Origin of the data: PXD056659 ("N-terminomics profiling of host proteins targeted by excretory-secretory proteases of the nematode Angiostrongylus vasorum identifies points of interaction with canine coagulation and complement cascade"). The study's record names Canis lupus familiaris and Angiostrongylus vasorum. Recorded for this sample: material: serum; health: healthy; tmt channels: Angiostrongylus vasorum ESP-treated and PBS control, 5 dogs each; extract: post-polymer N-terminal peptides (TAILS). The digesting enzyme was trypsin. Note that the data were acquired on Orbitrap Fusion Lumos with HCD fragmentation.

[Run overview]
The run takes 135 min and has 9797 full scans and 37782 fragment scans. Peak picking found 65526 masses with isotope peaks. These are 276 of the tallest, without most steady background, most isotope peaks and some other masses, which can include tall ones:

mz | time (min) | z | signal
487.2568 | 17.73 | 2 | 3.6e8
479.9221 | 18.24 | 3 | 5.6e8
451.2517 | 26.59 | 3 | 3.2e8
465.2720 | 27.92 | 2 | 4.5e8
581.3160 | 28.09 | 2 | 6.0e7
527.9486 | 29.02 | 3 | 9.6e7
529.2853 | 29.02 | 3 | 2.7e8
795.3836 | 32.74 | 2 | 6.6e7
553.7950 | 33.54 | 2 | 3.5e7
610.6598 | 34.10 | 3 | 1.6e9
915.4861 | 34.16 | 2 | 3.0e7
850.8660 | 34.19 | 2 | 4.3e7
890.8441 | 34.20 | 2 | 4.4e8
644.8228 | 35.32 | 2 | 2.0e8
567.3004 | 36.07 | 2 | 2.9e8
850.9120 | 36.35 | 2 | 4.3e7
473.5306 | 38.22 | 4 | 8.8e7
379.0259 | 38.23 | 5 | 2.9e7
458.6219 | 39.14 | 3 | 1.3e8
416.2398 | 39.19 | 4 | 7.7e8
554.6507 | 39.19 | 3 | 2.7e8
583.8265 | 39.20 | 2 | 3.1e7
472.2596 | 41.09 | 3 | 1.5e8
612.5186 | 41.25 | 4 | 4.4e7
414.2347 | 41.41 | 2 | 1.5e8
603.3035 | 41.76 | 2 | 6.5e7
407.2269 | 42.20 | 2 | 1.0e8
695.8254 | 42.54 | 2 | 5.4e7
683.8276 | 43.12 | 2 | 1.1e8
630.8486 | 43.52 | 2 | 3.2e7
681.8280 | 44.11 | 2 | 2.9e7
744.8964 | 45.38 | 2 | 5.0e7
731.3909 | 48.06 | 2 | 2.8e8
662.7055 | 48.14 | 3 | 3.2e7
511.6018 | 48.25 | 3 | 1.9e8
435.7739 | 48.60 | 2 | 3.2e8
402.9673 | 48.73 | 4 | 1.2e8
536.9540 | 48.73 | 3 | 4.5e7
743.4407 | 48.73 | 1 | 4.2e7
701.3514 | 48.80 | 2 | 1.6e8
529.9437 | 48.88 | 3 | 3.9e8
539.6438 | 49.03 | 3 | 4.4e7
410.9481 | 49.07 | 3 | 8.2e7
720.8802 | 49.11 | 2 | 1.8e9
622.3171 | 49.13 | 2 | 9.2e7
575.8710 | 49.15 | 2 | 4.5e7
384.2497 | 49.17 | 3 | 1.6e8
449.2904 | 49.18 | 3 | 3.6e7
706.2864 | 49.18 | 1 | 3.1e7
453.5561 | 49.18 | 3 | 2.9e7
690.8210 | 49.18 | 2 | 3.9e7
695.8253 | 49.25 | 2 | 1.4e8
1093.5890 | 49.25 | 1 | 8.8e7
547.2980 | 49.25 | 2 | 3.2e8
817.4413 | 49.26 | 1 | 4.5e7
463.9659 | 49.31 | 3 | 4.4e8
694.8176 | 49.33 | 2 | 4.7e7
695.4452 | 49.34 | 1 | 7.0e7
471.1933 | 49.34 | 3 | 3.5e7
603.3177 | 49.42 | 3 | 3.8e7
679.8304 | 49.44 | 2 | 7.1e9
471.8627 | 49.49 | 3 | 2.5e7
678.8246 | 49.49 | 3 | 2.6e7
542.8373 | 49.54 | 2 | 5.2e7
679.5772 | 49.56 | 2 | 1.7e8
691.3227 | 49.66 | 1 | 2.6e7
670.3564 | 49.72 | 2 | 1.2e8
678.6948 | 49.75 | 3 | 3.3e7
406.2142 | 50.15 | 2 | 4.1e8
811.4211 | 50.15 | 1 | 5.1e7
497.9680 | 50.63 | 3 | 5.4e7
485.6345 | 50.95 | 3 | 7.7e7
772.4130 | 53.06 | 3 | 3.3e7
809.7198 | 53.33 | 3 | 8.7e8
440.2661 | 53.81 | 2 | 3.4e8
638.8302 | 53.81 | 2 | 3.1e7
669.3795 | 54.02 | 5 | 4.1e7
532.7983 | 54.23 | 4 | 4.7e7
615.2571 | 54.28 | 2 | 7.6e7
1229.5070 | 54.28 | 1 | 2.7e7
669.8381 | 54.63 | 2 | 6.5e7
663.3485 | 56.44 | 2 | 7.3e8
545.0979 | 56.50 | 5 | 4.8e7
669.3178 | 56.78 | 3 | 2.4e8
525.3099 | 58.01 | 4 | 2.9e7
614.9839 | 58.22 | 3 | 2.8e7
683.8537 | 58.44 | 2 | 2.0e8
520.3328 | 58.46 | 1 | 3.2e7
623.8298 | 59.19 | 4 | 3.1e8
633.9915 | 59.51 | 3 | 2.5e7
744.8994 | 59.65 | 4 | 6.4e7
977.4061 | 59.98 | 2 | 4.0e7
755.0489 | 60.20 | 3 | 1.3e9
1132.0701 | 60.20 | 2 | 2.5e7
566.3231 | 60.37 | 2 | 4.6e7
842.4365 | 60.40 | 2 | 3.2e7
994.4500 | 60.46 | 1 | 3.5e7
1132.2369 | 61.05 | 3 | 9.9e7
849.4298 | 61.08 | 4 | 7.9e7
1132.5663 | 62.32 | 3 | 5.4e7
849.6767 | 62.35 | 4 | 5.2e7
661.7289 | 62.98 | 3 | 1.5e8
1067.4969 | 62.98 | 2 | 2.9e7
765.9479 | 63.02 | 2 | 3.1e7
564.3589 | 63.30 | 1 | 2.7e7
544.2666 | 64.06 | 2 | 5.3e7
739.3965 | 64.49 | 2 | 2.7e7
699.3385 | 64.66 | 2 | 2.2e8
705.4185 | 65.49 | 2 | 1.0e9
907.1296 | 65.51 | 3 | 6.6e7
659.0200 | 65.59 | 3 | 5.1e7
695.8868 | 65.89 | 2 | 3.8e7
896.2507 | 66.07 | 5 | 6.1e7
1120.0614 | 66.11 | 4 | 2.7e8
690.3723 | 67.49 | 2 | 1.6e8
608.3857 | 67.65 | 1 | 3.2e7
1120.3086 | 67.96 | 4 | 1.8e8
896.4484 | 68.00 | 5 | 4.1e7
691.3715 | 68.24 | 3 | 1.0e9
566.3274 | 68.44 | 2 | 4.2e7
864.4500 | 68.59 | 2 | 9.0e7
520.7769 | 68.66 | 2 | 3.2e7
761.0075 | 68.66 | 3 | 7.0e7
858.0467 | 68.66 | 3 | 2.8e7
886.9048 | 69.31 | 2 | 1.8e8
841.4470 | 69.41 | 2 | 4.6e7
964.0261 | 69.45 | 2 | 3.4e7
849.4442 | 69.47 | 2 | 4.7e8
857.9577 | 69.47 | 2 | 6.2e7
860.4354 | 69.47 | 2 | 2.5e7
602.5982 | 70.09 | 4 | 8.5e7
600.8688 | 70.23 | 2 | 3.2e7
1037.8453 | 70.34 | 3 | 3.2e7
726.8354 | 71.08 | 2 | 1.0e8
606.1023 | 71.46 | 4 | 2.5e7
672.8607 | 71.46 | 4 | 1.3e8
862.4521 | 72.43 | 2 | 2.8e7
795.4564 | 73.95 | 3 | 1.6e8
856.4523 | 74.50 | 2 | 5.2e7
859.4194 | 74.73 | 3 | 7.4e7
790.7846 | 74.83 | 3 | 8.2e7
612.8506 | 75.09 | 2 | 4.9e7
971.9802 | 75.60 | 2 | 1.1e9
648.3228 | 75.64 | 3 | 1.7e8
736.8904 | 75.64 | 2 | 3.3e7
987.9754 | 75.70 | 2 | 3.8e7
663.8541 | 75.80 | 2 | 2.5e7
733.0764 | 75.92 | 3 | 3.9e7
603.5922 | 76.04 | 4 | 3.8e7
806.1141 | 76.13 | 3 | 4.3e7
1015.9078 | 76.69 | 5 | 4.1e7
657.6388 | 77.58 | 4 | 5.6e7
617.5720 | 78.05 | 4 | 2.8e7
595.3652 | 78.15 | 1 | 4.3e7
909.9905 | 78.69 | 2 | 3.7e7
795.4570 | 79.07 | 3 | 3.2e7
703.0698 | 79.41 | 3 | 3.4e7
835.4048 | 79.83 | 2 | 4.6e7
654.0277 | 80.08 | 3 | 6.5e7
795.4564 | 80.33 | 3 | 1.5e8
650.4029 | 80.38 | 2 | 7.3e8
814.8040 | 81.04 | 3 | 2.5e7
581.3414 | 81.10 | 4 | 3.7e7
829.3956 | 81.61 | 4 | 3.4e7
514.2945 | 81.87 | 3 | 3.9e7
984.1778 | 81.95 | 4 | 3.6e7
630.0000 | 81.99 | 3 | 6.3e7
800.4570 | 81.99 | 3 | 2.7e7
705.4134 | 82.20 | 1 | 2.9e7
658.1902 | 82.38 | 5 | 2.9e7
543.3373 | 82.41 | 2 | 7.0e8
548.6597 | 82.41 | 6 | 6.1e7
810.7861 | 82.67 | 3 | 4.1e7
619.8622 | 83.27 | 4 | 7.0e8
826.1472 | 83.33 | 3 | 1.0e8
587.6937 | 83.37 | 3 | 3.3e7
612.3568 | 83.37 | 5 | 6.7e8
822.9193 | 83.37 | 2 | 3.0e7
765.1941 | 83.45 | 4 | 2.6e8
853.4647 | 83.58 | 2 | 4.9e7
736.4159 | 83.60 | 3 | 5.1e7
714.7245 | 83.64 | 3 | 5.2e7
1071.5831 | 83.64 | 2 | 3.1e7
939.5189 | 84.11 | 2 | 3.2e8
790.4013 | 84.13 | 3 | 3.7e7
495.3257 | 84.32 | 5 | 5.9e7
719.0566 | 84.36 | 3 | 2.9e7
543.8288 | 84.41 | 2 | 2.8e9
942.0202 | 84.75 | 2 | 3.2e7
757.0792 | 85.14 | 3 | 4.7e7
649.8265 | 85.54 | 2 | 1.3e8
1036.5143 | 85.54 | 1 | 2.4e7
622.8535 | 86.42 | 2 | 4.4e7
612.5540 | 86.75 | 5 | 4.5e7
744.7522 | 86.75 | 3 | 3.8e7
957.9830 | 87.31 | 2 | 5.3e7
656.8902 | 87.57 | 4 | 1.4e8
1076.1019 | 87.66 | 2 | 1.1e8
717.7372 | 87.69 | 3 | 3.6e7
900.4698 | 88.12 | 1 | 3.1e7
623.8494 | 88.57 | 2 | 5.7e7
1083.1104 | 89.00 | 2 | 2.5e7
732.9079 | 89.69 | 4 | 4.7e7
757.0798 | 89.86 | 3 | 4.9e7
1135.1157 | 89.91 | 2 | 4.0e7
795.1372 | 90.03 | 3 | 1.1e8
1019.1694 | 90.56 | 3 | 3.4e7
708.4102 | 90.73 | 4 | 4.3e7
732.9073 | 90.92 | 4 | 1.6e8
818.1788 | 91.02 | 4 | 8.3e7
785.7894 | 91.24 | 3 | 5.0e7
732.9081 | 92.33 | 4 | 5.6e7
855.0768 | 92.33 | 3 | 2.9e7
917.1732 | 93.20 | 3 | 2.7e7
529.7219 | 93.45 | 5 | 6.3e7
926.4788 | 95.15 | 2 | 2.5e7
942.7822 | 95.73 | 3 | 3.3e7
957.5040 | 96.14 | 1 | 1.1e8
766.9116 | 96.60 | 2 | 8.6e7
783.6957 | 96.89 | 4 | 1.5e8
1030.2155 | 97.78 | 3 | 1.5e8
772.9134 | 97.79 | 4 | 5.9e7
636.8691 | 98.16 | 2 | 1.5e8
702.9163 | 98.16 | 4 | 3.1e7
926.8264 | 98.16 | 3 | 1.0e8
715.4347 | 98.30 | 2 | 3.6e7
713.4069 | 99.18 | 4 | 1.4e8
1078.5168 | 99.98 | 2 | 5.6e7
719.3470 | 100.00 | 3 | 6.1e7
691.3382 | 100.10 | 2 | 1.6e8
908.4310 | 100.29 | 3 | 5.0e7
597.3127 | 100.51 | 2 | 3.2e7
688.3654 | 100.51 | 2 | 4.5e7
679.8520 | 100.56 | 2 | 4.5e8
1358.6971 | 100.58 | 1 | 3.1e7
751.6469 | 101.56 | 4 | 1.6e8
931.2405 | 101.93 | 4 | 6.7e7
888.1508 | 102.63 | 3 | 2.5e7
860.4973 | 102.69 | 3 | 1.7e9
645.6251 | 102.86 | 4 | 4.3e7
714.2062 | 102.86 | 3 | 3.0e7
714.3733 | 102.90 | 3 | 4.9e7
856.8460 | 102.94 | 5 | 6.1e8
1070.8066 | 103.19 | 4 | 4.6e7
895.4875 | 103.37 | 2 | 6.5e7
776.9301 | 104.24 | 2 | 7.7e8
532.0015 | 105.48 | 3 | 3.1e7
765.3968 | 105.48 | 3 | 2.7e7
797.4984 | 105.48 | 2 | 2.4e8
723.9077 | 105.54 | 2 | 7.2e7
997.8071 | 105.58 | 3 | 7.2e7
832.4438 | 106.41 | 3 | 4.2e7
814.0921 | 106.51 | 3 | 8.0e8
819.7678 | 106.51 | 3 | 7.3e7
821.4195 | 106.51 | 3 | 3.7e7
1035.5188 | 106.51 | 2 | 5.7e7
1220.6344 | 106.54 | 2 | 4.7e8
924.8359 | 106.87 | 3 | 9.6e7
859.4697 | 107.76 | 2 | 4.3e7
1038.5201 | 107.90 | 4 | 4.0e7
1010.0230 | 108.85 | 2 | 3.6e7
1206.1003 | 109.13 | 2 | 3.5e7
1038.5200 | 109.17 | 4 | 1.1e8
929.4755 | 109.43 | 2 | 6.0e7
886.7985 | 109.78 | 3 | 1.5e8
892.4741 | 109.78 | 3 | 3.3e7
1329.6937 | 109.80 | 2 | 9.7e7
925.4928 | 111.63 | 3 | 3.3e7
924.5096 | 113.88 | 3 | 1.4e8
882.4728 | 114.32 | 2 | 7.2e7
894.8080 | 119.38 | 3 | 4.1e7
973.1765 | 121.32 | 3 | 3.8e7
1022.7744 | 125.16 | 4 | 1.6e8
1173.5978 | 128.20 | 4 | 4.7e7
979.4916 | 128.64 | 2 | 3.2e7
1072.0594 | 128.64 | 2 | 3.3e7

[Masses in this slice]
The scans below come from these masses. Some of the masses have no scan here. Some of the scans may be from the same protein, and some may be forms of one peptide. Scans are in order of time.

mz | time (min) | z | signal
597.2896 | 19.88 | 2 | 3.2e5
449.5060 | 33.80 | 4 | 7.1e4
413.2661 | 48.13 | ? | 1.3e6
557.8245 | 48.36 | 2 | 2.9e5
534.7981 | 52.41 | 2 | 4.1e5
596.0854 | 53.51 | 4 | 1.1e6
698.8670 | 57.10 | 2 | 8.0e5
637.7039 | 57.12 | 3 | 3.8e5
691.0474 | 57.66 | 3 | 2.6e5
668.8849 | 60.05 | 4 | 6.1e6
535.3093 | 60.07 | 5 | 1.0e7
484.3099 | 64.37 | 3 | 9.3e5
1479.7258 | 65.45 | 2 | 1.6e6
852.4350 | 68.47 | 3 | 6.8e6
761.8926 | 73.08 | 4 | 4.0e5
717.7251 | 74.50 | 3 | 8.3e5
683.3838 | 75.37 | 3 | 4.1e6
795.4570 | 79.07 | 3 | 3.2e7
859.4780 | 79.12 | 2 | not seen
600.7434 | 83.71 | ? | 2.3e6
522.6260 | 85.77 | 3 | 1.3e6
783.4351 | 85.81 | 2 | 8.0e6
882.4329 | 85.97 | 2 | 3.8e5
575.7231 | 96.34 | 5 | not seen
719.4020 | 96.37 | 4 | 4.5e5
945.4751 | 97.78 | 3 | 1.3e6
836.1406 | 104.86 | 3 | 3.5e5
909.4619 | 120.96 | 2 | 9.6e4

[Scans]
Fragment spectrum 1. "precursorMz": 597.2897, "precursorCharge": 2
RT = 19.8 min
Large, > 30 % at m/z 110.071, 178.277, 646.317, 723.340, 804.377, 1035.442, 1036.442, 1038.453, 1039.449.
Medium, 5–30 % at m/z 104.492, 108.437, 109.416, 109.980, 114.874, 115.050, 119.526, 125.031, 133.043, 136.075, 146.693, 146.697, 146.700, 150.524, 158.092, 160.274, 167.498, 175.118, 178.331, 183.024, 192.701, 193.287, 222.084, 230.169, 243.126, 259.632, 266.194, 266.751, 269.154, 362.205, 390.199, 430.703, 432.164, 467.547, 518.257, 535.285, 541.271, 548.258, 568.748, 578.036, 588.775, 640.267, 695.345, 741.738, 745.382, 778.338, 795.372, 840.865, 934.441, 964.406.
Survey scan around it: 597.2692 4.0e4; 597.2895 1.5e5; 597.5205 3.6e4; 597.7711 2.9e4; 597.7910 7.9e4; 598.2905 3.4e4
Explained peaks: y1 (175.118), y5 (548.258), y7 (804.377), b1 (390.199), b2 (518.257), b3 (646.317), b4 (745.382), y1-17 (158.092), y4-17 (432.164), a1 (362.205), p-17^2 (588.775), immonium C(cam) (133.043), tag ion (230.169)
Sequences that fit: {"[TMT6plex]-C[Carbamidomethyl]QQVGC[Carbamidomethyl]GR": "strong, 95%"}
Source protein: Apoptosis inhibitor of macrophage (CD5L, W8VYQ1, Canis lupus)

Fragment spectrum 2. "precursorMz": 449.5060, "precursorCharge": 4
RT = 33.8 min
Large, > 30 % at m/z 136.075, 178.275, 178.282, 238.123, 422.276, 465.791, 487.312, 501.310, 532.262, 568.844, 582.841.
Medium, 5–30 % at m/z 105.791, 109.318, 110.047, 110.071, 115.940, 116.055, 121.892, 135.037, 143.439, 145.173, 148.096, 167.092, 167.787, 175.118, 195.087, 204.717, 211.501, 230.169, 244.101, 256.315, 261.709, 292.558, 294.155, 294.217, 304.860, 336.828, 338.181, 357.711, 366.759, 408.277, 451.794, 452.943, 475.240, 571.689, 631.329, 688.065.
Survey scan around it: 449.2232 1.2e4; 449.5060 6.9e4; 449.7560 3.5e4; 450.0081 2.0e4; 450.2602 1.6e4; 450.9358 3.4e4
Explained peaks: y1 (175.118), y2 (338.181), y3 (475.240), y3^2 (238.123), y4 (532.262), y5 (631.329), b1^2 (294.217), b3^2 (422.276), b4^2 (465.791), b5^2 (501.310), b6^2 (582.841), int(GH-28) (167.092), int(GH) (195.087), int(VGH) (294.155), immonium H (110.071), immonium Y (136.075), tag ion (230.169)
Sequences that fit: {"[TMT6plex]-K[TMT6plex]QQSAYVGHYR": "very strong, 99%"}
Source protein: Ceruloplasmin (CP, A0A8C0S5L9, Canis lupus)

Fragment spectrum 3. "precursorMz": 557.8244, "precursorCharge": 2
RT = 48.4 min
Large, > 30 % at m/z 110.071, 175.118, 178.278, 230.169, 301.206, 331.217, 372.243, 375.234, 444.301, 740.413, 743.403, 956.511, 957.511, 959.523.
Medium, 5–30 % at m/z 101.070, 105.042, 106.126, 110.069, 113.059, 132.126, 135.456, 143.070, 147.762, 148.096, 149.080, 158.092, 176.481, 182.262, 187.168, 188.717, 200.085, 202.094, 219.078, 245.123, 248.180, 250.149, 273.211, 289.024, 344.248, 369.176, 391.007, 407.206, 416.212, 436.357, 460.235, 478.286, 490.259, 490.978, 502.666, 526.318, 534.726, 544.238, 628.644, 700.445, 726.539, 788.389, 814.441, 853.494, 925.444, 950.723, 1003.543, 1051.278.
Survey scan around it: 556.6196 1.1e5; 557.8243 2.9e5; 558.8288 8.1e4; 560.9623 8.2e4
Explained peaks: y1 (175.118), y3 (375.234), y4 (490.259), y7 (743.403), y8 (814.441), b1 (301.206), b2 (372.243), b4 (526.318), b6 (740.413), b7 (853.494), y1-17 (158.092), y2-17 (245.123), a1 (273.211), a2 (344.248), int(PGVD) (369.176), tag ion (230.169)
Sequences that fit: {"[TMT6plex]-AAPGVDLSR": "very strong, 99%"}
Source protein: Keratin, type I cytoskeletal 14 (KRT15, A0A8C0S817, Canis lupus) (or a close relative)

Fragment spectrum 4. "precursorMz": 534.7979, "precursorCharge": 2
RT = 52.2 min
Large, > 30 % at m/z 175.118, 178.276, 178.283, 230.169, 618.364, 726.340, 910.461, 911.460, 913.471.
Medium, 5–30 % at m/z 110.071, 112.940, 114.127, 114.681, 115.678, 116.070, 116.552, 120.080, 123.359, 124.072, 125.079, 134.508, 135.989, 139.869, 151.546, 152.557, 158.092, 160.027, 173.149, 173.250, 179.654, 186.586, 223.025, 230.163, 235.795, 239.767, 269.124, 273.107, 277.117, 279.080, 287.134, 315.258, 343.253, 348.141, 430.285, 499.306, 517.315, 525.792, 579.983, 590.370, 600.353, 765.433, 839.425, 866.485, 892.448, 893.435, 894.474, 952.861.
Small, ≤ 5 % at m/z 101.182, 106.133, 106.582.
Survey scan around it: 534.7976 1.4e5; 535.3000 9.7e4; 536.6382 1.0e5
Explained peaks: y1 (175.118), y6 (726.340), b1 (343.253), b2 (430.285), b3 (517.315), b4 (618.364), b5 (765.433), b6 (894.474), y1-17 (158.092), y2-17 (287.134), b3-18 (499.306), b4-18 (600.353), a1 (315.258), a4 (590.370), a6 (866.485), p-18^2 (525.792), immonium F (120.080), tag ion (230.169)
Sequences that fit: {"[TMT6plex]-ISSTFER": "very strong, 98%"}
Source protein: Apolipoprotein C-I (APOC1, P56595, Canis lupus)

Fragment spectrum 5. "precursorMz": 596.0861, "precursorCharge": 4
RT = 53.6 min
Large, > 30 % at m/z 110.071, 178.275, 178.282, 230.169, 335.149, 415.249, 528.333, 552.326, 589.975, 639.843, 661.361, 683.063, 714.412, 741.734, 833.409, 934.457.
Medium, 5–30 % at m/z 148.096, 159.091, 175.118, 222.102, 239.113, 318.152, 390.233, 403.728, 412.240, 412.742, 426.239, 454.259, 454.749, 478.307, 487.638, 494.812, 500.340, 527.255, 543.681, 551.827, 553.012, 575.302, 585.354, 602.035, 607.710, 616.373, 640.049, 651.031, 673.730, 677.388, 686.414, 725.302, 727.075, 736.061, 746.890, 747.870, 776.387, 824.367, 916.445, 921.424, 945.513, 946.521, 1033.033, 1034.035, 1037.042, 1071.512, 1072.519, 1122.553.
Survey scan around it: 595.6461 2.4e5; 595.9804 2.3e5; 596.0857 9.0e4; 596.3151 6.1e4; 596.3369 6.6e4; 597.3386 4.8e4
Explained peaks: y1 (175.118), y2 (335.149), y5 (725.302), y6 (824.367), y7 (921.424), y8^2 (639.843), y10^2 (746.890), y12^3 (651.031), b5^2 (494.812), b6^2 (552.326), b7^3 (487.638), b9^3 (553.012), b10^3 (602.035), b11^3 (640.049), b12^3 (683.063), tag ion (230.169)
Sequences that fit: {"[TMT6plex]-SNTK[TMT6plex]VDK[TMT6plex]PVFNEC[Carbamidomethyl]R": "very strong, 99%"}
Source protein: Ig-like domain-containing protein (A0A8I3RZS1, Canis lupus)

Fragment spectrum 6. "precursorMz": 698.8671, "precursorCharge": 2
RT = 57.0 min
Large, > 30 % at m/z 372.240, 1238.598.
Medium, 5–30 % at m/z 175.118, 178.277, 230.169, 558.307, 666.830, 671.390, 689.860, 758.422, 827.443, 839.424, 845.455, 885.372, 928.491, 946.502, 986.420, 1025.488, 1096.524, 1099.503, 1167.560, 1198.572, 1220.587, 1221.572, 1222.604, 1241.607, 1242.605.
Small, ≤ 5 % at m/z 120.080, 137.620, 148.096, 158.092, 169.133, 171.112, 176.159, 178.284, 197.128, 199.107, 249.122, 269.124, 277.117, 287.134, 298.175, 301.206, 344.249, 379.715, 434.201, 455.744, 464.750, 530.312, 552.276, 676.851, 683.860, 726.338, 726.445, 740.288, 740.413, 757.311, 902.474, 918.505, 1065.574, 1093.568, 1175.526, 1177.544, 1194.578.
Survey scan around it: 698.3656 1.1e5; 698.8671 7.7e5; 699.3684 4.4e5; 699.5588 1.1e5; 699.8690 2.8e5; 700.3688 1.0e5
Against scan 4, the neutral mass is about 328.14 Da heavier. The peaks in common include that scan's y1 and y6. Moved by the same mass: that scan's b1 to 671.390 (b5 here), b2 to 758.422 (b6 here), b3 to 845.455 (b7 here), b4 to 946.502 (b8 here), b5 to 1093.568 (b9 here).
Explained peaks: y1 (175.118), y4 (552.276), y6 (726.338), y7 (839.424), y9 (1025.488), y10 (1096.524), b1 (301.206), b2 (372.240), b4 (558.307), b5 (671.390), b6 (758.422), b7 (845.455), b8 (946.502), b9 (1093.568), b10 (1222.604), y1-17 (158.092), y2-17 (287.134), y3-17 (434.201), b6-18 (740.413), b7-18 (827.443), b8-18 (928.491), a2 (344.249), a4 (530.312), a8 (918.505), a9 (1065.574), p-18^2 (689.860), immonium F (120.080), tag ion (230.169)
Sequences that fit: {"[TMT6plex]-AAGEISSTFER": "very strong, 99%"}
Source protein: Apolipoprotein C-I (APOC1, P56595, Canis lupus)

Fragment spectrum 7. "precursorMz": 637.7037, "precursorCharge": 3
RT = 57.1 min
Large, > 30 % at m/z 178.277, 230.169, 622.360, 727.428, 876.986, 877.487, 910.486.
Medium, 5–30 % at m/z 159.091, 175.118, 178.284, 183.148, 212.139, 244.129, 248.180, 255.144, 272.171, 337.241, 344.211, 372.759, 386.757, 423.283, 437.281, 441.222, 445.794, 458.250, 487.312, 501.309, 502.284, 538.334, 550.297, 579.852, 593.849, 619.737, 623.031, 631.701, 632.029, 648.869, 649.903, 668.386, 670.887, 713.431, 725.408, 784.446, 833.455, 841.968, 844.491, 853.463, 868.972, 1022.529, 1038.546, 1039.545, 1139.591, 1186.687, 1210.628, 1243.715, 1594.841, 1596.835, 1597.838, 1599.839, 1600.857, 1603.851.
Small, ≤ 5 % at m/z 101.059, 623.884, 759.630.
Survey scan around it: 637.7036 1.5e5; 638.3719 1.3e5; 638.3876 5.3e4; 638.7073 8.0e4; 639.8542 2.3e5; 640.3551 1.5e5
Explained peaks: y1 (175.118), y2 (272.171), y3 (458.250), y5 (668.386), y6 (725.408), y7 (853.463), y8 (910.486), y9 (1038.546), y10 (1139.591), y11 (1210.628), y12^2 (784.446), b1 (344.211), b3^2 (386.757), b4^2 (437.281), b5^2 (501.309), b7 (1186.687), b7^2 (593.849), b8 (1243.715), b8^2 (622.360), b9^2 (670.887), b10^2 (727.428), y2-17 (255.144), y3-17 (441.222), p-18^3 (631.701), p-17^3 (632.029), immonium W (159.091), tag ion (230.169), y9+i (1039.545)
Sequences that fit: {"[TMT6plex]-NK[TMT6plex]ATQGQGPIWPR": "very strong, 99%"}
Source protein: Apoptosis inhibitor of macrophage (CD5L, W8VYQ1, Canis lupus)

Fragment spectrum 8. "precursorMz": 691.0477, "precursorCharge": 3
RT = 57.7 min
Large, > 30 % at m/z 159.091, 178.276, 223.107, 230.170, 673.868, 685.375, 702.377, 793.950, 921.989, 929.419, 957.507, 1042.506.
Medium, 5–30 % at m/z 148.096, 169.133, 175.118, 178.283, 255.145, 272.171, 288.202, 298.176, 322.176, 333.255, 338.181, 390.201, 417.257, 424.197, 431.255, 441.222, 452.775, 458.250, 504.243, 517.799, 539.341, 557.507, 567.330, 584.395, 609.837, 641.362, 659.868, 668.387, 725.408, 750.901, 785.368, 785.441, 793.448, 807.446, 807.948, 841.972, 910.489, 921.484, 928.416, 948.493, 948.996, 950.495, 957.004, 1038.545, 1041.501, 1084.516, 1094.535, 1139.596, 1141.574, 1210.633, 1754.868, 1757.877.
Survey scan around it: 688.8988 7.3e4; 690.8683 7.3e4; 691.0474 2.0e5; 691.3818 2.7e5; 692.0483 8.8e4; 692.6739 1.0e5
Against scan 7, the neutral mass is about 160.03 Da heavier. The peaks in common include that scan's y2, y3, y5, y6, y8, y9, y10 and y11. Shifted by that mass, divided by the ion's charge: scan 7's b1 to 504.243 (b2 here), b7^2 to 673.868 (b8^2 here), b8^2 to 702.377 (b9^2 here), b9^2 to 750.901 (b10^2 here), b10^2 to 807.446 (b11^2 here).
Explained peaks: y1 (175.118), y2 (272.171), y3 (458.250), y5 (668.387), y6 (725.408), y8 (910.489), y9 (1038.545), y10 (1139.596), y11 (1210.633), b1 (390.201), b2 (504.243), b3^2 (431.255), b7^2 (609.837), b8^2 (673.868), b9^2 (702.377), b10^2 (750.901), b11^2 (807.446), y2-17 (255.145), y3-17 (441.222), p-17^3 (685.375), immonium W (159.091), tag ion (230.170), b11^2+i (807.948)
Sequences that fit: {"[TMT6plex]-C[Carbamidomethyl]NK[TMT6plex]ATQGQGPIWPR": "very strong, 99%"}
Source protein: Apoptosis inhibitor of macrophage (CD5L, W8VYQ1, Canis lupus)

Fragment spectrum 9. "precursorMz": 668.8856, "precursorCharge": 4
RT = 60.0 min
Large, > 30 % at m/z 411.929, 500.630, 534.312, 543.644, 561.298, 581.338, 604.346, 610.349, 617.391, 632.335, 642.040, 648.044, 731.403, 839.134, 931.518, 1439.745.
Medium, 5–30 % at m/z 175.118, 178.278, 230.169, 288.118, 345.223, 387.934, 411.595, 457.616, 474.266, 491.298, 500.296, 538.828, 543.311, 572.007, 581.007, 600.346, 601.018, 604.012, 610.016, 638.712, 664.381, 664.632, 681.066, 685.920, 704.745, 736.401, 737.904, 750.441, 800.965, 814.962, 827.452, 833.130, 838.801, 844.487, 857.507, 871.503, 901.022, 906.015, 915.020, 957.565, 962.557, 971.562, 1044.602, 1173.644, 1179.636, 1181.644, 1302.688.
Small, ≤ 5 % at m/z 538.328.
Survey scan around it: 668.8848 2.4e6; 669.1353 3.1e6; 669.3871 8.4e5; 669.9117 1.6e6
Explained peaks: y1 (175.118), y3 (345.223), y4 (474.266), y5 (561.298), y6 (632.335), y7 (731.403), y8 (844.487), y9 (931.518), y10 (1044.602), y11 (1173.644), y12 (1302.688), y13 (1439.745), b5^2 (617.391), b5^3 (411.929), b6^2 (685.920), b6^3 (457.616), b7^2 (750.441), b7^3 (500.630), b8^2 (814.962), b8^3 (543.644), b9^2 (871.503), b9^3 (581.338), b10^2 (915.020), b10^3 (610.349), b11^2 (971.562), b11^3 (648.044), b12^3 (681.066), b13^3 (704.745), b10-18^2 (906.015), b11-18^2 (962.557), p-18^4 (664.381), p-17^4 (664.632), int(ASE) (288.118), tag ion (230.169)
Sequences that fit: {"[TMT6plex]-SK[TMT6plex]SK[TMT6plex]DHEELSLVASEAVR": "very strong, 99%"}
Source protein: Carboxypeptidase B2 (CPB2, A0A8C0SRM1, Canis lupus)

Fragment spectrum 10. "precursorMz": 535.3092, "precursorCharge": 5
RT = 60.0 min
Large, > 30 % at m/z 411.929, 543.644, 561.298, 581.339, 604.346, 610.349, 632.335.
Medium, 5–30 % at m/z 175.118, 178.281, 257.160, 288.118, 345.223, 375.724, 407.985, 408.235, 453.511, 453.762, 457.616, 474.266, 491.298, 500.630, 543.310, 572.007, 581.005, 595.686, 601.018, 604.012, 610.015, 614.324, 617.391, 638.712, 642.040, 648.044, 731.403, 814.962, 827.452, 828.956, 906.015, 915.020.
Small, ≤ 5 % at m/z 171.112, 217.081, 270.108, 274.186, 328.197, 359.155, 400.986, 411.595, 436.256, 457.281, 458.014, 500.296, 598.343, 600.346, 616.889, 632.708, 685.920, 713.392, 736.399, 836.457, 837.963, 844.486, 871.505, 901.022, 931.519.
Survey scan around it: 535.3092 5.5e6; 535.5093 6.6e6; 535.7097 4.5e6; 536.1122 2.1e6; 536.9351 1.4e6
The same neutral mass as scan 9, at another charge and at about the same time. Recurring here: that scan's y1, y3, y4, y5, y6, y7, y8 and y9.
Explained peaks: y1 (175.118), y2 (274.186), y3 (345.223), y4 (474.266), y5 (561.298), y6 (632.335), y7 (731.403), y8 (844.486), y9 (931.519), b5^2 (617.391), b5^3 (411.929), b6^2 (685.920), b6^3 (457.616), b7^3 (500.630), b8^2 (814.962), b8^3 (543.644), b9^2 (871.505), b9^3 (581.339), b10^2 (915.020), b10^3 (610.349), b11^3 (648.044), y2-17 (257.160), y3-17 (328.197), y6-18 (614.324), y7-18 (713.392), y8-17 (827.452), b10-18^2 (906.015), int(VA) (171.112), int(SE) (217.081), int(ASE-18) (270.108), int(ASE) (288.118), int(ASEA) (359.155)
Sequences that fit: {"[TMT6plex]-SK[TMT6plex]SK[TMT6plex]DHEELSLVASEAVR": "very strong, 99%"}
Source protein: Carboxypeptidase B2 (CPB2, A0A8C0SRM1, Canis lupus)

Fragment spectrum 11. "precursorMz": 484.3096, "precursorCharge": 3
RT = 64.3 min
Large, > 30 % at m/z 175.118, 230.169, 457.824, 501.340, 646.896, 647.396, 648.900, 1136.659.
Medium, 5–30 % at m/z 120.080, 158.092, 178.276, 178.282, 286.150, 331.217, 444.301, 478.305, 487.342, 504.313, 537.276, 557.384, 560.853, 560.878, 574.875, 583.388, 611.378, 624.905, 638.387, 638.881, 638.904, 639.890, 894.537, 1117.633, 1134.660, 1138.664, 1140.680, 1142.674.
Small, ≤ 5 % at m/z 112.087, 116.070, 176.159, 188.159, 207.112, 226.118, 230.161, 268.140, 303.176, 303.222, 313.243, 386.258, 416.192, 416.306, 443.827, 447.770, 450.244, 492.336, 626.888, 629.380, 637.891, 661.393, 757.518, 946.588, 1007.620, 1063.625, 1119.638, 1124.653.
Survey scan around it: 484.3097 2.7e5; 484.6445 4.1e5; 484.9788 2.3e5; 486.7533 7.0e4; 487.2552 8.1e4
Explained peaks: y1 (175.118), y2 (303.176), y3 (450.244), y4 (537.276), y5 (894.537), y5^2 (447.770), y6 (1007.620), y6^2 (504.313), y7^2 (560.853), b1 (331.217), b2 (444.301), b3 (557.384), b4^2 (457.824), b5^2 (501.340), b6^2 (574.875), b7^2 (638.904), y1-17 (158.092), y2-17 (286.150), b5-18^2 (492.336), a1 (303.222), a2 (416.306), p-18^3 (478.305), immonium R-17 (112.087), immonium F (120.080), tag ion (230.169)
Sequences that fit: {"[TMT6plex]-TLIK[TMT6plex]SFQR": "very strong, 99%"}
Source protein: Ig-like domain-containing protein (A0A8I3NNP1, Canis lupus)

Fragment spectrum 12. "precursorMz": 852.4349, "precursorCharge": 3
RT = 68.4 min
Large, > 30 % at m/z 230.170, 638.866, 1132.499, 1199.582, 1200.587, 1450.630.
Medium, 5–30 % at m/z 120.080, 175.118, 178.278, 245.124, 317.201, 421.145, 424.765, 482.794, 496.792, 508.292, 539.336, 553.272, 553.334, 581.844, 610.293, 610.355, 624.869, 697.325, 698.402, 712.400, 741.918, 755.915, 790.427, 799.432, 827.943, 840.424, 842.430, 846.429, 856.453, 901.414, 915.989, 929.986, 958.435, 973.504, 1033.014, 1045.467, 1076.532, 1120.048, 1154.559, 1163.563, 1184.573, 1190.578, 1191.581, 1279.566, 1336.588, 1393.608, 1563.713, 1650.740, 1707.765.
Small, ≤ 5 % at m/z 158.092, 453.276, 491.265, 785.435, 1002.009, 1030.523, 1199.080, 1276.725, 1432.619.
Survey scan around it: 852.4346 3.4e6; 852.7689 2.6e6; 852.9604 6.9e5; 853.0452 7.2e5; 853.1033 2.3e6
Explained peaks: y1 (175.118), y5 (553.272), y6 (610.293), y7 (697.325), y9 (901.414), y10 (958.435), y11 (1045.467), y12 (1132.499), y13 (1279.566), y14 (1336.588), y15 (1393.608), y16 (1450.630), y17 (1563.713), y18 (1650.740), y19 (1707.765), y20^2 (1033.014), y21^2 (1076.532), y22^2 (1120.048), b1 (317.201), b3 (491.265), b4^2 (424.765), b5^2 (453.276), b6^2 (496.792), b7^2 (553.334), b8^2 (581.844), b9^2 (610.355), b10 (1276.725), b10^2 (638.866), b11^2 (712.400), b12^2 (755.915), b13^2 (799.432), b14^2 (827.943), b15^2 (856.453), b16^2 (929.986), b17^2 (973.504), b18^2 (1002.009), b19^2 (1030.523), y1-17 (158.092), y2-17 (245.124), y16-18 (1432.619), b13-18^2 (790.427), p-18^3 (846.429), immonium F (120.080), tag ion (230.170)
Sequences that fit: {"[TMT6plex]-SSSK[TMT6plex]GSIGGGFSSGGFSGGSFSR": "weak, 50%", "[TMT6plex]-SSSK[TMT6plex]GSLGGGFSSGGFSGGSFSR": "weak, 50%"}
Source protein: Keratin, type I cytoskeletal 10 (KRT10, Q6EIZ0, Canis lupus) (or a close relative)

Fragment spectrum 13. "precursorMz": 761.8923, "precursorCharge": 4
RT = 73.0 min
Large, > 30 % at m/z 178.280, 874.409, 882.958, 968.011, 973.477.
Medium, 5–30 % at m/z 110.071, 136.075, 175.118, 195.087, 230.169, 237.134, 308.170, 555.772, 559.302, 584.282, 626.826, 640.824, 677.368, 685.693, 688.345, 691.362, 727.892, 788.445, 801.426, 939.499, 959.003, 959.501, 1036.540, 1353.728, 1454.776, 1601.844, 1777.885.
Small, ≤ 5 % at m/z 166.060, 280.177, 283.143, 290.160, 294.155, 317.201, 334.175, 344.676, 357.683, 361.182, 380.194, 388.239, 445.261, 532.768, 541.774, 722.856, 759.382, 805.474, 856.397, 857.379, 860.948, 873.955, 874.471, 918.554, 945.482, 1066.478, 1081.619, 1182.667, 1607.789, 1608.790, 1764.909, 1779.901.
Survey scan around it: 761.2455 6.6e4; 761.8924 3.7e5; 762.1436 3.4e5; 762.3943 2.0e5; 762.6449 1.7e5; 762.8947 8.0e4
Explained peaks: y1 (175.118), y3 (361.182), y5 (805.474), y6 (918.554), y7 (1081.619), y8 (1182.667), y10 (1353.728), y10^2 (677.368), y11 (1454.776), y11^2 (727.892), y12 (1601.844), y12^2 (801.426), y13 (1764.909), y13^2 (882.958), y14^2 (939.499), y15^2 (968.011), y16^2 (1036.540), y16^3 (691.362), b1 (317.201), b2 (388.239), b3 (445.261), b4 (559.302), b5 (688.345), b6 (759.382), b7 (874.409), b8 (973.477), b9^2 (555.772), b10^2 (584.282), b11^2 (640.824), y5-17 (788.445), y13-18^2 (873.955), y15-18^2 (959.003), y15-17^2 (959.501), b7-18 (856.397), b7-17 (857.379), a8 (945.482), int(HG) (195.087), int(VH) (237.134), int(VHG) (294.155), int(HGI) (308.170), int(GIY) (334.175), immonium H (110.071), immonium Y (136.075), tag ion (230.169)
Sequences that fit: {"[TMT6plex]-SAGNEADVHGIYFTGNTYLSK[TMT6plex]GER": "very strong, 99%"}
Source protein: Ceruloplasmin (CP, A0A8C0S5L9, Canis lupus)

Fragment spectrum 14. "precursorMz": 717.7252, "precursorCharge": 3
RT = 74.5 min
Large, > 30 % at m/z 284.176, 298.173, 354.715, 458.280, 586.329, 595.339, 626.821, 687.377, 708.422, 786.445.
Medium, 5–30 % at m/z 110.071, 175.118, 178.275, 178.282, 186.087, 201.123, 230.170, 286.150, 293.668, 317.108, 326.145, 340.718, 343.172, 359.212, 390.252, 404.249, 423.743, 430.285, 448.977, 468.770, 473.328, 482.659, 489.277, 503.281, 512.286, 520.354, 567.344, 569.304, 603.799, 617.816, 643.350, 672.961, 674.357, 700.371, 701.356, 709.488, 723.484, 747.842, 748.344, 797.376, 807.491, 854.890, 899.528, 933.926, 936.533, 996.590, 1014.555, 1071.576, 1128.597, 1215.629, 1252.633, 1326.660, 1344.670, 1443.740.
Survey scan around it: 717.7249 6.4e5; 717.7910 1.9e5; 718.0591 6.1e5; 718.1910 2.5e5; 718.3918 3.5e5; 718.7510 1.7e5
Explained peaks: no ion series assigned
Sequences that fit: none found

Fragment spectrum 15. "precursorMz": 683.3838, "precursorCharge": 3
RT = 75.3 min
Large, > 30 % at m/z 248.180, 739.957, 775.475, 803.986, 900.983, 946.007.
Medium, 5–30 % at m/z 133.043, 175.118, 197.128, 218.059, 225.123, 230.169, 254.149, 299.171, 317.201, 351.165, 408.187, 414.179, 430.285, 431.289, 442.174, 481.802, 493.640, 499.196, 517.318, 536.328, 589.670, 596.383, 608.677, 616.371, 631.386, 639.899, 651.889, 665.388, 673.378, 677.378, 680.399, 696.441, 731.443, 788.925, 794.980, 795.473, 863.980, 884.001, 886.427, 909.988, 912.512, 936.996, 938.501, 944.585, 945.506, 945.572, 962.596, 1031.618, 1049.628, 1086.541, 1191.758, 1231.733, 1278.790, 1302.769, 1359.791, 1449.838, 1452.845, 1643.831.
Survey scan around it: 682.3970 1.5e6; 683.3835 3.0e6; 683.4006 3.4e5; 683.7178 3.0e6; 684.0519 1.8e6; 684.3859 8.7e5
Explained peaks: y1 (175.118), y6 (962.596), y6^2 (481.802), y7 (1049.628), b7 (886.427), b9 (1086.541), b13^2 (863.980), y6-18 (944.585), y6-17 (945.572), y7-18 (1031.618), y9-18 (1231.733), y9-18^2 (616.371), y10-18 (1302.769), y10-18^2 (651.889), y11-18 (1359.791), y11-18^2 (680.399), y13-18^2 (788.925), p-18^3 (677.378), immonium C(cam) (133.043), tag ion (230.169)
Sequences that fit: {"[TMT6plex]-Q[Ammonia-loss]LGC[Carbamidomethyl]GASLSPSVK[TMT6plex]FR": "very weak, 35%"}
Source protein: Apoptosis inhibitor of macrophage (CD5L, W8VYQ1, Canis lupus), if the peptide is right

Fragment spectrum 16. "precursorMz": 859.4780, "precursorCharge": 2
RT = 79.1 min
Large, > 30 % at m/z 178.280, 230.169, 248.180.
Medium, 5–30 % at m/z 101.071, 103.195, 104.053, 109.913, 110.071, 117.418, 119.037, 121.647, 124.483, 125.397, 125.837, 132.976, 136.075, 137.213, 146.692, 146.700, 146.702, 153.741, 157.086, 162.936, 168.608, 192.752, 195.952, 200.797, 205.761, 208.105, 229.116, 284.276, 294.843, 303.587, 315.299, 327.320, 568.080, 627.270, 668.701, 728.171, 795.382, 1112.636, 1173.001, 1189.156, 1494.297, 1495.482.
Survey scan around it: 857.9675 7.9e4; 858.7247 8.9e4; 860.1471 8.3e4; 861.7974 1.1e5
Explained peaks: no ion series assigned
Sequences that fit: no reliable match

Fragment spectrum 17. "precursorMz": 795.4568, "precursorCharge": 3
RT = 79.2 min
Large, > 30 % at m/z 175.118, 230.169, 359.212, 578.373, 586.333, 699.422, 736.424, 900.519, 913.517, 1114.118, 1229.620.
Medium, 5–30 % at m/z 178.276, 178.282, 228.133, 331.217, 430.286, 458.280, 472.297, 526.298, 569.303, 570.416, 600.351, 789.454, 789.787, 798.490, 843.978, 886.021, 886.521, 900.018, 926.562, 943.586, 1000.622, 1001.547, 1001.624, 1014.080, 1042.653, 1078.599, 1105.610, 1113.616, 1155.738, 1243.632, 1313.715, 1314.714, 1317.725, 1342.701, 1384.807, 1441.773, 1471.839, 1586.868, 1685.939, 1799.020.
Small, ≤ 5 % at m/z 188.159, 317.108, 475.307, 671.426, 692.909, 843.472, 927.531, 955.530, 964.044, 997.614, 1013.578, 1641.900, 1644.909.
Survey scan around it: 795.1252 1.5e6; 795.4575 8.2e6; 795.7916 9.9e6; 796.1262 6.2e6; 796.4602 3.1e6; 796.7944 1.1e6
Explained peaks: y1 (175.118), y7 (943.586), y7^2 (472.297), y8 (1042.653), y9 (1155.738), y9^2 (578.373), y12 (1384.807), y12^2 (692.909), y13 (1471.839), y13^2 (736.424), y14 (1586.868), y15 (1685.939), y15^2 (843.472), y17^2 (964.044), y18^2 (1013.578), b1 (359.212), b2 (458.280), b3 (586.333), b4 (699.422), b5 (798.490), b6 (913.517), b10 (1229.620), b11 (1342.701), b12 (1441.773), b13 (1799.020), b13^2 (900.018), y7-17 (926.562), y17-17^2 (955.530), a1 (331.217), a2 (430.286), a4 (671.426), a11 (1314.714), p-18^3 (789.454), int(VQ) (228.133), int(DSGG) (317.108), int(LVK[TMT6plex]) (570.416), tag ion (230.169), p-18^3+i (789.787), y15^2+i (843.978), b13^2+i (900.519), y18^2+i (1014.080)
Sequences that fit: {"[TMT6plex]-EVQLVDSGGDLVK[TMT6plex]PGGSLR": "moderate, 75%"}

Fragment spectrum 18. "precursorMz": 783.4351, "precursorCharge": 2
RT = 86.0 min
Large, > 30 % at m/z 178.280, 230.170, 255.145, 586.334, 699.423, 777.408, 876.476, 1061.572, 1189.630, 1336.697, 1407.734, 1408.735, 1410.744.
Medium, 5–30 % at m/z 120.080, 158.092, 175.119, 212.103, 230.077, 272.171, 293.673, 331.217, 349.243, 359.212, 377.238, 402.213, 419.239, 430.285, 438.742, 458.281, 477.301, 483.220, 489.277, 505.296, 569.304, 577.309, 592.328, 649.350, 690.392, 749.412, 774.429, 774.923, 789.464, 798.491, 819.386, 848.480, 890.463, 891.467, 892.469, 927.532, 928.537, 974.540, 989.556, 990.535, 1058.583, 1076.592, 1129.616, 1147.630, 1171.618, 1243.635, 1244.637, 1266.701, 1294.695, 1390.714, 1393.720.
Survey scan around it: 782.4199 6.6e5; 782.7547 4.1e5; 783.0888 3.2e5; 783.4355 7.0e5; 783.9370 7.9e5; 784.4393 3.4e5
Explained peaks: y1 (175.119), y2 (272.171), y3 (419.239), y5 (577.309), y6 (690.392), y7 (789.464), y9 (974.540), y10 (1061.572), y11 (1189.630), b1 (377.238), b2 (505.296), b3 (592.328), b4 (649.350), b5 (777.408), b6 (876.476), b7 (989.556), b8 (1076.592), b9 (1147.630), b10 (1294.695), y1-17 (158.092), y2-17 (255.145), y3-17 (402.213), y11-18 (1171.618), b8-18 (1058.583), b9-18 (1129.616), a1 (349.243), a2 (477.301), a5 (749.412), a6 (848.480), a10 (1266.701), p-18^2 (774.429), p-17^2 (774.923), immonium F (120.080), tag ion (230.170)
Sequences that fit: {"[TMT6plex]-FQSGQVLSAFPR": "very strong, 99%"}
Source protein: Carboxypeptidase B2 (CPB2, A0A8C0SRM1, Canis lupus)

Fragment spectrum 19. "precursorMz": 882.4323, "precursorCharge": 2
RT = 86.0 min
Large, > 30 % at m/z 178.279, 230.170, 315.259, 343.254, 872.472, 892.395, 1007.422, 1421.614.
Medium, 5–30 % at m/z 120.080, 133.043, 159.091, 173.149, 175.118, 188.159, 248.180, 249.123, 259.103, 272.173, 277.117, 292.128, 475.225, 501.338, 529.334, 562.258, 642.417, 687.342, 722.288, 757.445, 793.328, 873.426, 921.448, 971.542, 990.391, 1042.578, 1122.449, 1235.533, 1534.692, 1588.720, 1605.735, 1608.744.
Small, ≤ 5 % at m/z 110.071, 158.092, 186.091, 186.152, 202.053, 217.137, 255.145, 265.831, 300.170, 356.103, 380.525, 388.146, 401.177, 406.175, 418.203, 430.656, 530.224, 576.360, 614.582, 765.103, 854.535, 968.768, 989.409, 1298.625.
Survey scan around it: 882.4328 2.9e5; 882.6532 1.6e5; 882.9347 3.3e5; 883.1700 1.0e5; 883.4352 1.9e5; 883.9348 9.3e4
Explained peaks: y1 (175.118), y3 (418.203), y4 (475.225), y5 (562.258), y6 (722.288), y7 (793.328), y8 (892.395), y9 (1007.422), y10 (1122.449), y11 (1235.533), y12 (1421.614), b1 (343.254), b2 (529.334), b3 (642.417), b4 (757.445), b5 (872.472), b6 (971.542), b7 (1042.578), y1-17 (158.092), y3-17 (401.177), y9-18 (989.409), y9-17 (990.391), a1 (315.259), a2 (501.338), p-18^2 (873.426), int(SGN) (259.103), int(WL-28) (272.173), int(WL) (300.170), int(SGNE) (388.146), int(WLDD) (530.224), immonium C(cam) (133.043), immonium W (159.091), tag ion (230.170)
Sequences that fit: {"[TMT6plex]-IWLDDVAC[Carbamidomethyl]SGNER": "very strong, 99%"}
Source protein: Apoptosis inhibitor of macrophage (CD5L, W8VYQ1, Canis lupus)

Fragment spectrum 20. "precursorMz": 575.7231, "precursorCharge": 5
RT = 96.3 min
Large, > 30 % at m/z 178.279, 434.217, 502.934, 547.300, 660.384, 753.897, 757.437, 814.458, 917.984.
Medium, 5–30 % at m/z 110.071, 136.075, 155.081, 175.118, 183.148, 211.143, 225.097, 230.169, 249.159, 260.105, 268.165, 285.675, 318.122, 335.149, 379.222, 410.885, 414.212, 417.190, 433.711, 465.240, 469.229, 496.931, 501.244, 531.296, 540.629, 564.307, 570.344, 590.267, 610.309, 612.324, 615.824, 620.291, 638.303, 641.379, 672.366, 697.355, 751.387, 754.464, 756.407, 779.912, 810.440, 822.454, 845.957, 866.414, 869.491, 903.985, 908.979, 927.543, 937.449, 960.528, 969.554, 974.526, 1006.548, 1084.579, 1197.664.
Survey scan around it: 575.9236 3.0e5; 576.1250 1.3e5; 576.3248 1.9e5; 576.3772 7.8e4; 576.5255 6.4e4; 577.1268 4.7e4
Explained peaks: y1 (175.118), y2 (335.149), y3 (434.217), y4 (547.300), y5 (660.384), y6 (757.437), y6^2 (379.222), y7 (814.458), y8 (927.543), b3 (414.212), b4 (501.244), b5 (638.303), b6 (751.387), b7 (866.414), b7^2 (433.711), b8 (937.449), b8^2 (469.229), b11^2 (753.897), b11^3 (502.934), b12^2 (810.440), b12^3 (540.629), b13^2 (845.957), b13^3 (564.307), b15^2 (917.984), b15^3 (612.324), b16^2 (974.526), y2-17 (318.122), y3-17 (417.190), b5-18 (620.291), b15-18^2 (908.979), a2 (249.159), a5 (610.309), int(GP) (155.081), int(PL-28) (183.148), int(PL) (211.143), int(HS) (225.097), int(VC[Carbamidomethyl]) (260.105), int(IGP) (268.165), int(PK[TMT6plex]D) (570.344), int(DAPK[TMT6plex]) (641.379), int(PK[TMT6plex]DIA) (754.464), immonium H (110.071), immonium Y (136.075), tag ion (230.169)
Sequences that fit: {"IYHSHIDAPK[TMT6plex]DIASGLIGPLIVC[Carbamidomethyl]R": "very strong, 99%"}
Source protein: Ceruloplasmin (CP, A0A8C0S5L9, Canis lupus)

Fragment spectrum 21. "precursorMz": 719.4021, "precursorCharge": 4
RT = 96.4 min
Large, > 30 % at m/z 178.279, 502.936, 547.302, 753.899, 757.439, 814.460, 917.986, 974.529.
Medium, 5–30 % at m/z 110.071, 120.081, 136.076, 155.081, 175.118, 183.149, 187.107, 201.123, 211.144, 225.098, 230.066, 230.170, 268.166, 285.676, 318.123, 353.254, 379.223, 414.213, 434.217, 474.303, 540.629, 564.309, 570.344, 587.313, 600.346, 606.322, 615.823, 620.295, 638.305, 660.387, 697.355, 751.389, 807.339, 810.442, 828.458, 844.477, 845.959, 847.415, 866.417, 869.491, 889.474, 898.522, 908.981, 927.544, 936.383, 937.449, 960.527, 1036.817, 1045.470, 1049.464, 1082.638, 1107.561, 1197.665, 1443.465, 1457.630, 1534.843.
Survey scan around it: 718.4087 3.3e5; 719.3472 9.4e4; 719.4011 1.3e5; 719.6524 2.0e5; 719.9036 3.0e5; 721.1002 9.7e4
Same neutral mass as scan 20, at another charge and at about the same time. The peaks in common include scan 20's y1, y3, y4, y5, y6, y6^2, y7 and y8.
Explained peaks: y1 (175.118), y3 (434.217), y4 (547.302), y5 (660.387), y6 (757.439), y6^2 (379.223), y7 (814.460), y8 (927.544), b3 (414.213), b5 (638.305), b6 (751.389), b7 (866.417), b8 (937.449), b11^2 (753.899), b11^3 (502.936), b12^2 (810.442), b12^3 (540.629), b13^2 (845.959), b13^3 (564.309), b14^2 (889.474), b15^2 (917.986), b16^2 (974.529), y2-17 (318.123), b5-18 (620.295), b15-18^2 (908.981), int(GP) (155.081), int(PL-28) (183.149), int(PL) (211.144), int(HS) (225.098), int(IGP) (268.166), int(PK[TMT6plex]D) (570.344), immonium H (110.071), immonium Y (136.076), tag ion (230.170)
Sequences that fit: {"IYHSHIDAPK[TMT6plex]DIASGLIGPLIVC[Carbamidomethyl]R": "very strong, 99%"}
Source protein: Ceruloplasmin (CP, A0A8C0S5L9, Canis lupus)

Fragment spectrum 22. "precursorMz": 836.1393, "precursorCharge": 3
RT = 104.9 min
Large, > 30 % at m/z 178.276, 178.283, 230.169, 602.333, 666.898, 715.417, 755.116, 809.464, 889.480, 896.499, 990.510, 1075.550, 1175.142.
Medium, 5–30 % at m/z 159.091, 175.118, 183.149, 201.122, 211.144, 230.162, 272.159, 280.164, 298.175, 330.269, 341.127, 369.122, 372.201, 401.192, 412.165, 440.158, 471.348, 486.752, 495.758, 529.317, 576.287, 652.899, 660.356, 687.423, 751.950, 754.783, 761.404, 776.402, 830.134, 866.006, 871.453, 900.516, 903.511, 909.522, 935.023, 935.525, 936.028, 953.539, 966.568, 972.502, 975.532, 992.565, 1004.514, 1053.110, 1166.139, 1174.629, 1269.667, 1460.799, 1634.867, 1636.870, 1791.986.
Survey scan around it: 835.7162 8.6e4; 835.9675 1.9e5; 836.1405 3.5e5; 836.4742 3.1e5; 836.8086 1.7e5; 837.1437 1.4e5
Explained peaks: y1 (175.118), y5 (576.287), y7 (776.402), y8 (889.480), y9 (1004.514), y10 (1075.550), y11 (1174.629), y14 (1791.986), y14^2 (896.499), y16^3 (754.783), b3 (602.333), b4 (715.417), b6 (975.532), b7^2 (666.898), b9^2 (751.950), b10^2 (809.464), b11^2 (866.006), b12^2 (909.522), y3-17 (401.192), b12-18^2 (900.516), a4 (687.423), p-18^3 (830.134), int(SLA) (272.159), int(PYK[TMT6plex]VAD) (903.511), immonium W (159.091), tag ion (230.169), y16^3+i (755.116)
Sequences that fit: {"[Acetyl]-SDK[TMT6plex]LPYK[TMT6plex]VADISLASWGR": "very strong, 99%"}
Source protein: Adenosylhomocysteinase (AHCY, A0A8C0QBX2, Canis lupus)

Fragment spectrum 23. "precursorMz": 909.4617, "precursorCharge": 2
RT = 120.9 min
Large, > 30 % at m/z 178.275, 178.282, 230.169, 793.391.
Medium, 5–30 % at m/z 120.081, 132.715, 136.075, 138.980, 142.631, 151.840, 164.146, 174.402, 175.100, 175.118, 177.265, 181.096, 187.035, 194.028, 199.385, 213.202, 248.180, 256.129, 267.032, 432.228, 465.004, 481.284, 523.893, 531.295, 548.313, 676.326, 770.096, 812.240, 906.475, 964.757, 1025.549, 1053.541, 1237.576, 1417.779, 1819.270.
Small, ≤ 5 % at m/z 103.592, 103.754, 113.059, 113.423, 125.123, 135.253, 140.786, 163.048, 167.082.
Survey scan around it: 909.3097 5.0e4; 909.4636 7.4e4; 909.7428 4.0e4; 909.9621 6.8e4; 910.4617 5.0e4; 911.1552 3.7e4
Explained peaks: b2 (432.228), b3 (531.295), b5 (793.391), b6 (906.475), b7 (1053.541), a7 (1025.549), int(PGT) (256.129), immonium F (120.081), immonium Y (136.075), tag ion (230.169)
Sequences that fit: {"[TMT6plex]-SDVFDIFPGTYQTV": "moderate, 65%"}
Source protein: Ceruloplasmin (CP, A0A8C0S5L9, Canis lupus), if the peptide is right

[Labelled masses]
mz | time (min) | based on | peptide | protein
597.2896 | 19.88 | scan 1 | [TMT6plex]-C[Carbamidomethyl]QQVGC[Carbamidomethyl]GR | CD5L
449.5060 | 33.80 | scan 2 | [TMT6plex]-K[TMT6plex]QQSAYVGHYR | Ceruloplasmin (A0A8C0S5L9)
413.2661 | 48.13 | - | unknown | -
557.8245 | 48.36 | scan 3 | [TMT6plex]-AAPGVDLSR | KRT15 (or a close relative)
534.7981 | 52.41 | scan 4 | [TMT6plex]-ISSTFER | APOC1
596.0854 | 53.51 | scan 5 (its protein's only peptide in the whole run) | [TMT6plex]-SNTK[TMT6plex]VDK[TMT6plex]PVFNEC[Carbamidomethyl]R | Ig-like domain-containing protein (A0A8I3RZS1) (rests on one peptide)
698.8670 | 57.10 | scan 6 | [TMT6plex]-AAGEISSTFER | APOC1
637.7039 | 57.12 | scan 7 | [TMT6plex]-NK[TMT6plex]ATQGQGPIWPR | CD5L
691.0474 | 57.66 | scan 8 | [TMT6plex]-C[Carbamidomethyl]NK[TMT6plex]ATQGQGPIWPR | CD5L
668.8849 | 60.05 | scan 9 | [TMT6plex]-SK[TMT6plex]SK[TMT6plex]DHEELSLVASEAVR | CPB2
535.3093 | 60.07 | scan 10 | [TMT6plex]-SK[TMT6plex]SK[TMT6plex]DHEELSLVASEAVR | CPB2
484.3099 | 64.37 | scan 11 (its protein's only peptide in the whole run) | [TMT6plex]-TLIK[TMT6plex]SFQR | Ig-like domain-containing protein (A0A8I3NNP1) (rests on one peptide)
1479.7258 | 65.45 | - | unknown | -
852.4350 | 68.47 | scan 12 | [TMT6plex]-SSSK[TMT6plex]GSIGGGFSSGGFSGGSFSR (I or L uncertain) | KRT10 (or a close relative)
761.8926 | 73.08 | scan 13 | [TMT6plex]-SAGNEADVHGIYFTGNTYLSK[TMT6plex]GER | Ceruloplasmin (A0A8C0S5L9)
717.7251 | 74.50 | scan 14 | unknown | -
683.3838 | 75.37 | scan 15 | [TMT6plex]-Q[Ammonia-loss]LGC[Carbamidomethyl]GASLSPSVK[TMT6plex]FR (only a guess) | CD5L, if the peptide is right
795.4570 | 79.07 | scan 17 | [TMT6plex]-EVQLVDSGGDLVK[TMT6plex]PGGSLR (uncertain) | -
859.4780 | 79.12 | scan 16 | unknown | -
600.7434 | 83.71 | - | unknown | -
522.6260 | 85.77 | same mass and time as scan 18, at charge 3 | [TMT6plex]-FQSGQVLSAFPR | CPB2
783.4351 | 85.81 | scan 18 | [TMT6plex]-FQSGQVLSAFPR | CPB2
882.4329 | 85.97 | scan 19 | [TMT6plex]-IWLDDVAC[Carbamidomethyl]SGNER | CD5L
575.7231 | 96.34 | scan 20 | IYHSHIDAPK[TMT6plex]DIASGLIGPLIVC[Carbamidomethyl]R | Ceruloplasmin (A0A8C0S5L9)
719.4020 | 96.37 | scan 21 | IYHSHIDAPK[TMT6plex]DIASGLIGPLIVC[Carbamidomethyl]R | Ceruloplasmin (A0A8C0S5L9)
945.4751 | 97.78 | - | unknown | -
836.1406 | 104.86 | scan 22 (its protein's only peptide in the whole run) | [Acetyl]-SDK[TMT6plex]LPYK[TMT6plex]VADISLASWGR | AHCY (rests on one peptide)
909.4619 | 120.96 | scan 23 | [TMT6plex]-SDVFDIFPGTYQTV (uncertain) | Ceruloplasmin (A0A8C0S5L9), if the peptide is right

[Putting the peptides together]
- Scans 1, 7, 8 and 19: 4 peptides of Apoptosis inhibitor of macrophage (CD5L, W8VYQ1, Canis lupus). These scans cover residues 168-175, 183-196 and 300-312 of its 340 residues. Scan 15 may belong here too.
- Scans 2, 13, 20 and 21: 3 peptides of Ceruloplasmin (CP, A0A8C0S5L9, Canis lupus). These scans cover residues 178-201, 648-671 and 719-729 of its 1094 residues. Scan 23 may belong here too.
- Scans 4 and 6: 2 peptides of Apolipoprotein C-I (APOC1, P56595, Canis lupus). These scans cover residues 26-36 of its 88 residues.
- Scans 9, 10 and 18: 2 peptides of Carboxypeptidase B2 (CPB2, A0A8C0SRM1, Canis lupus). These scans cover residues 23-34 and 325-342 of its 423 residues.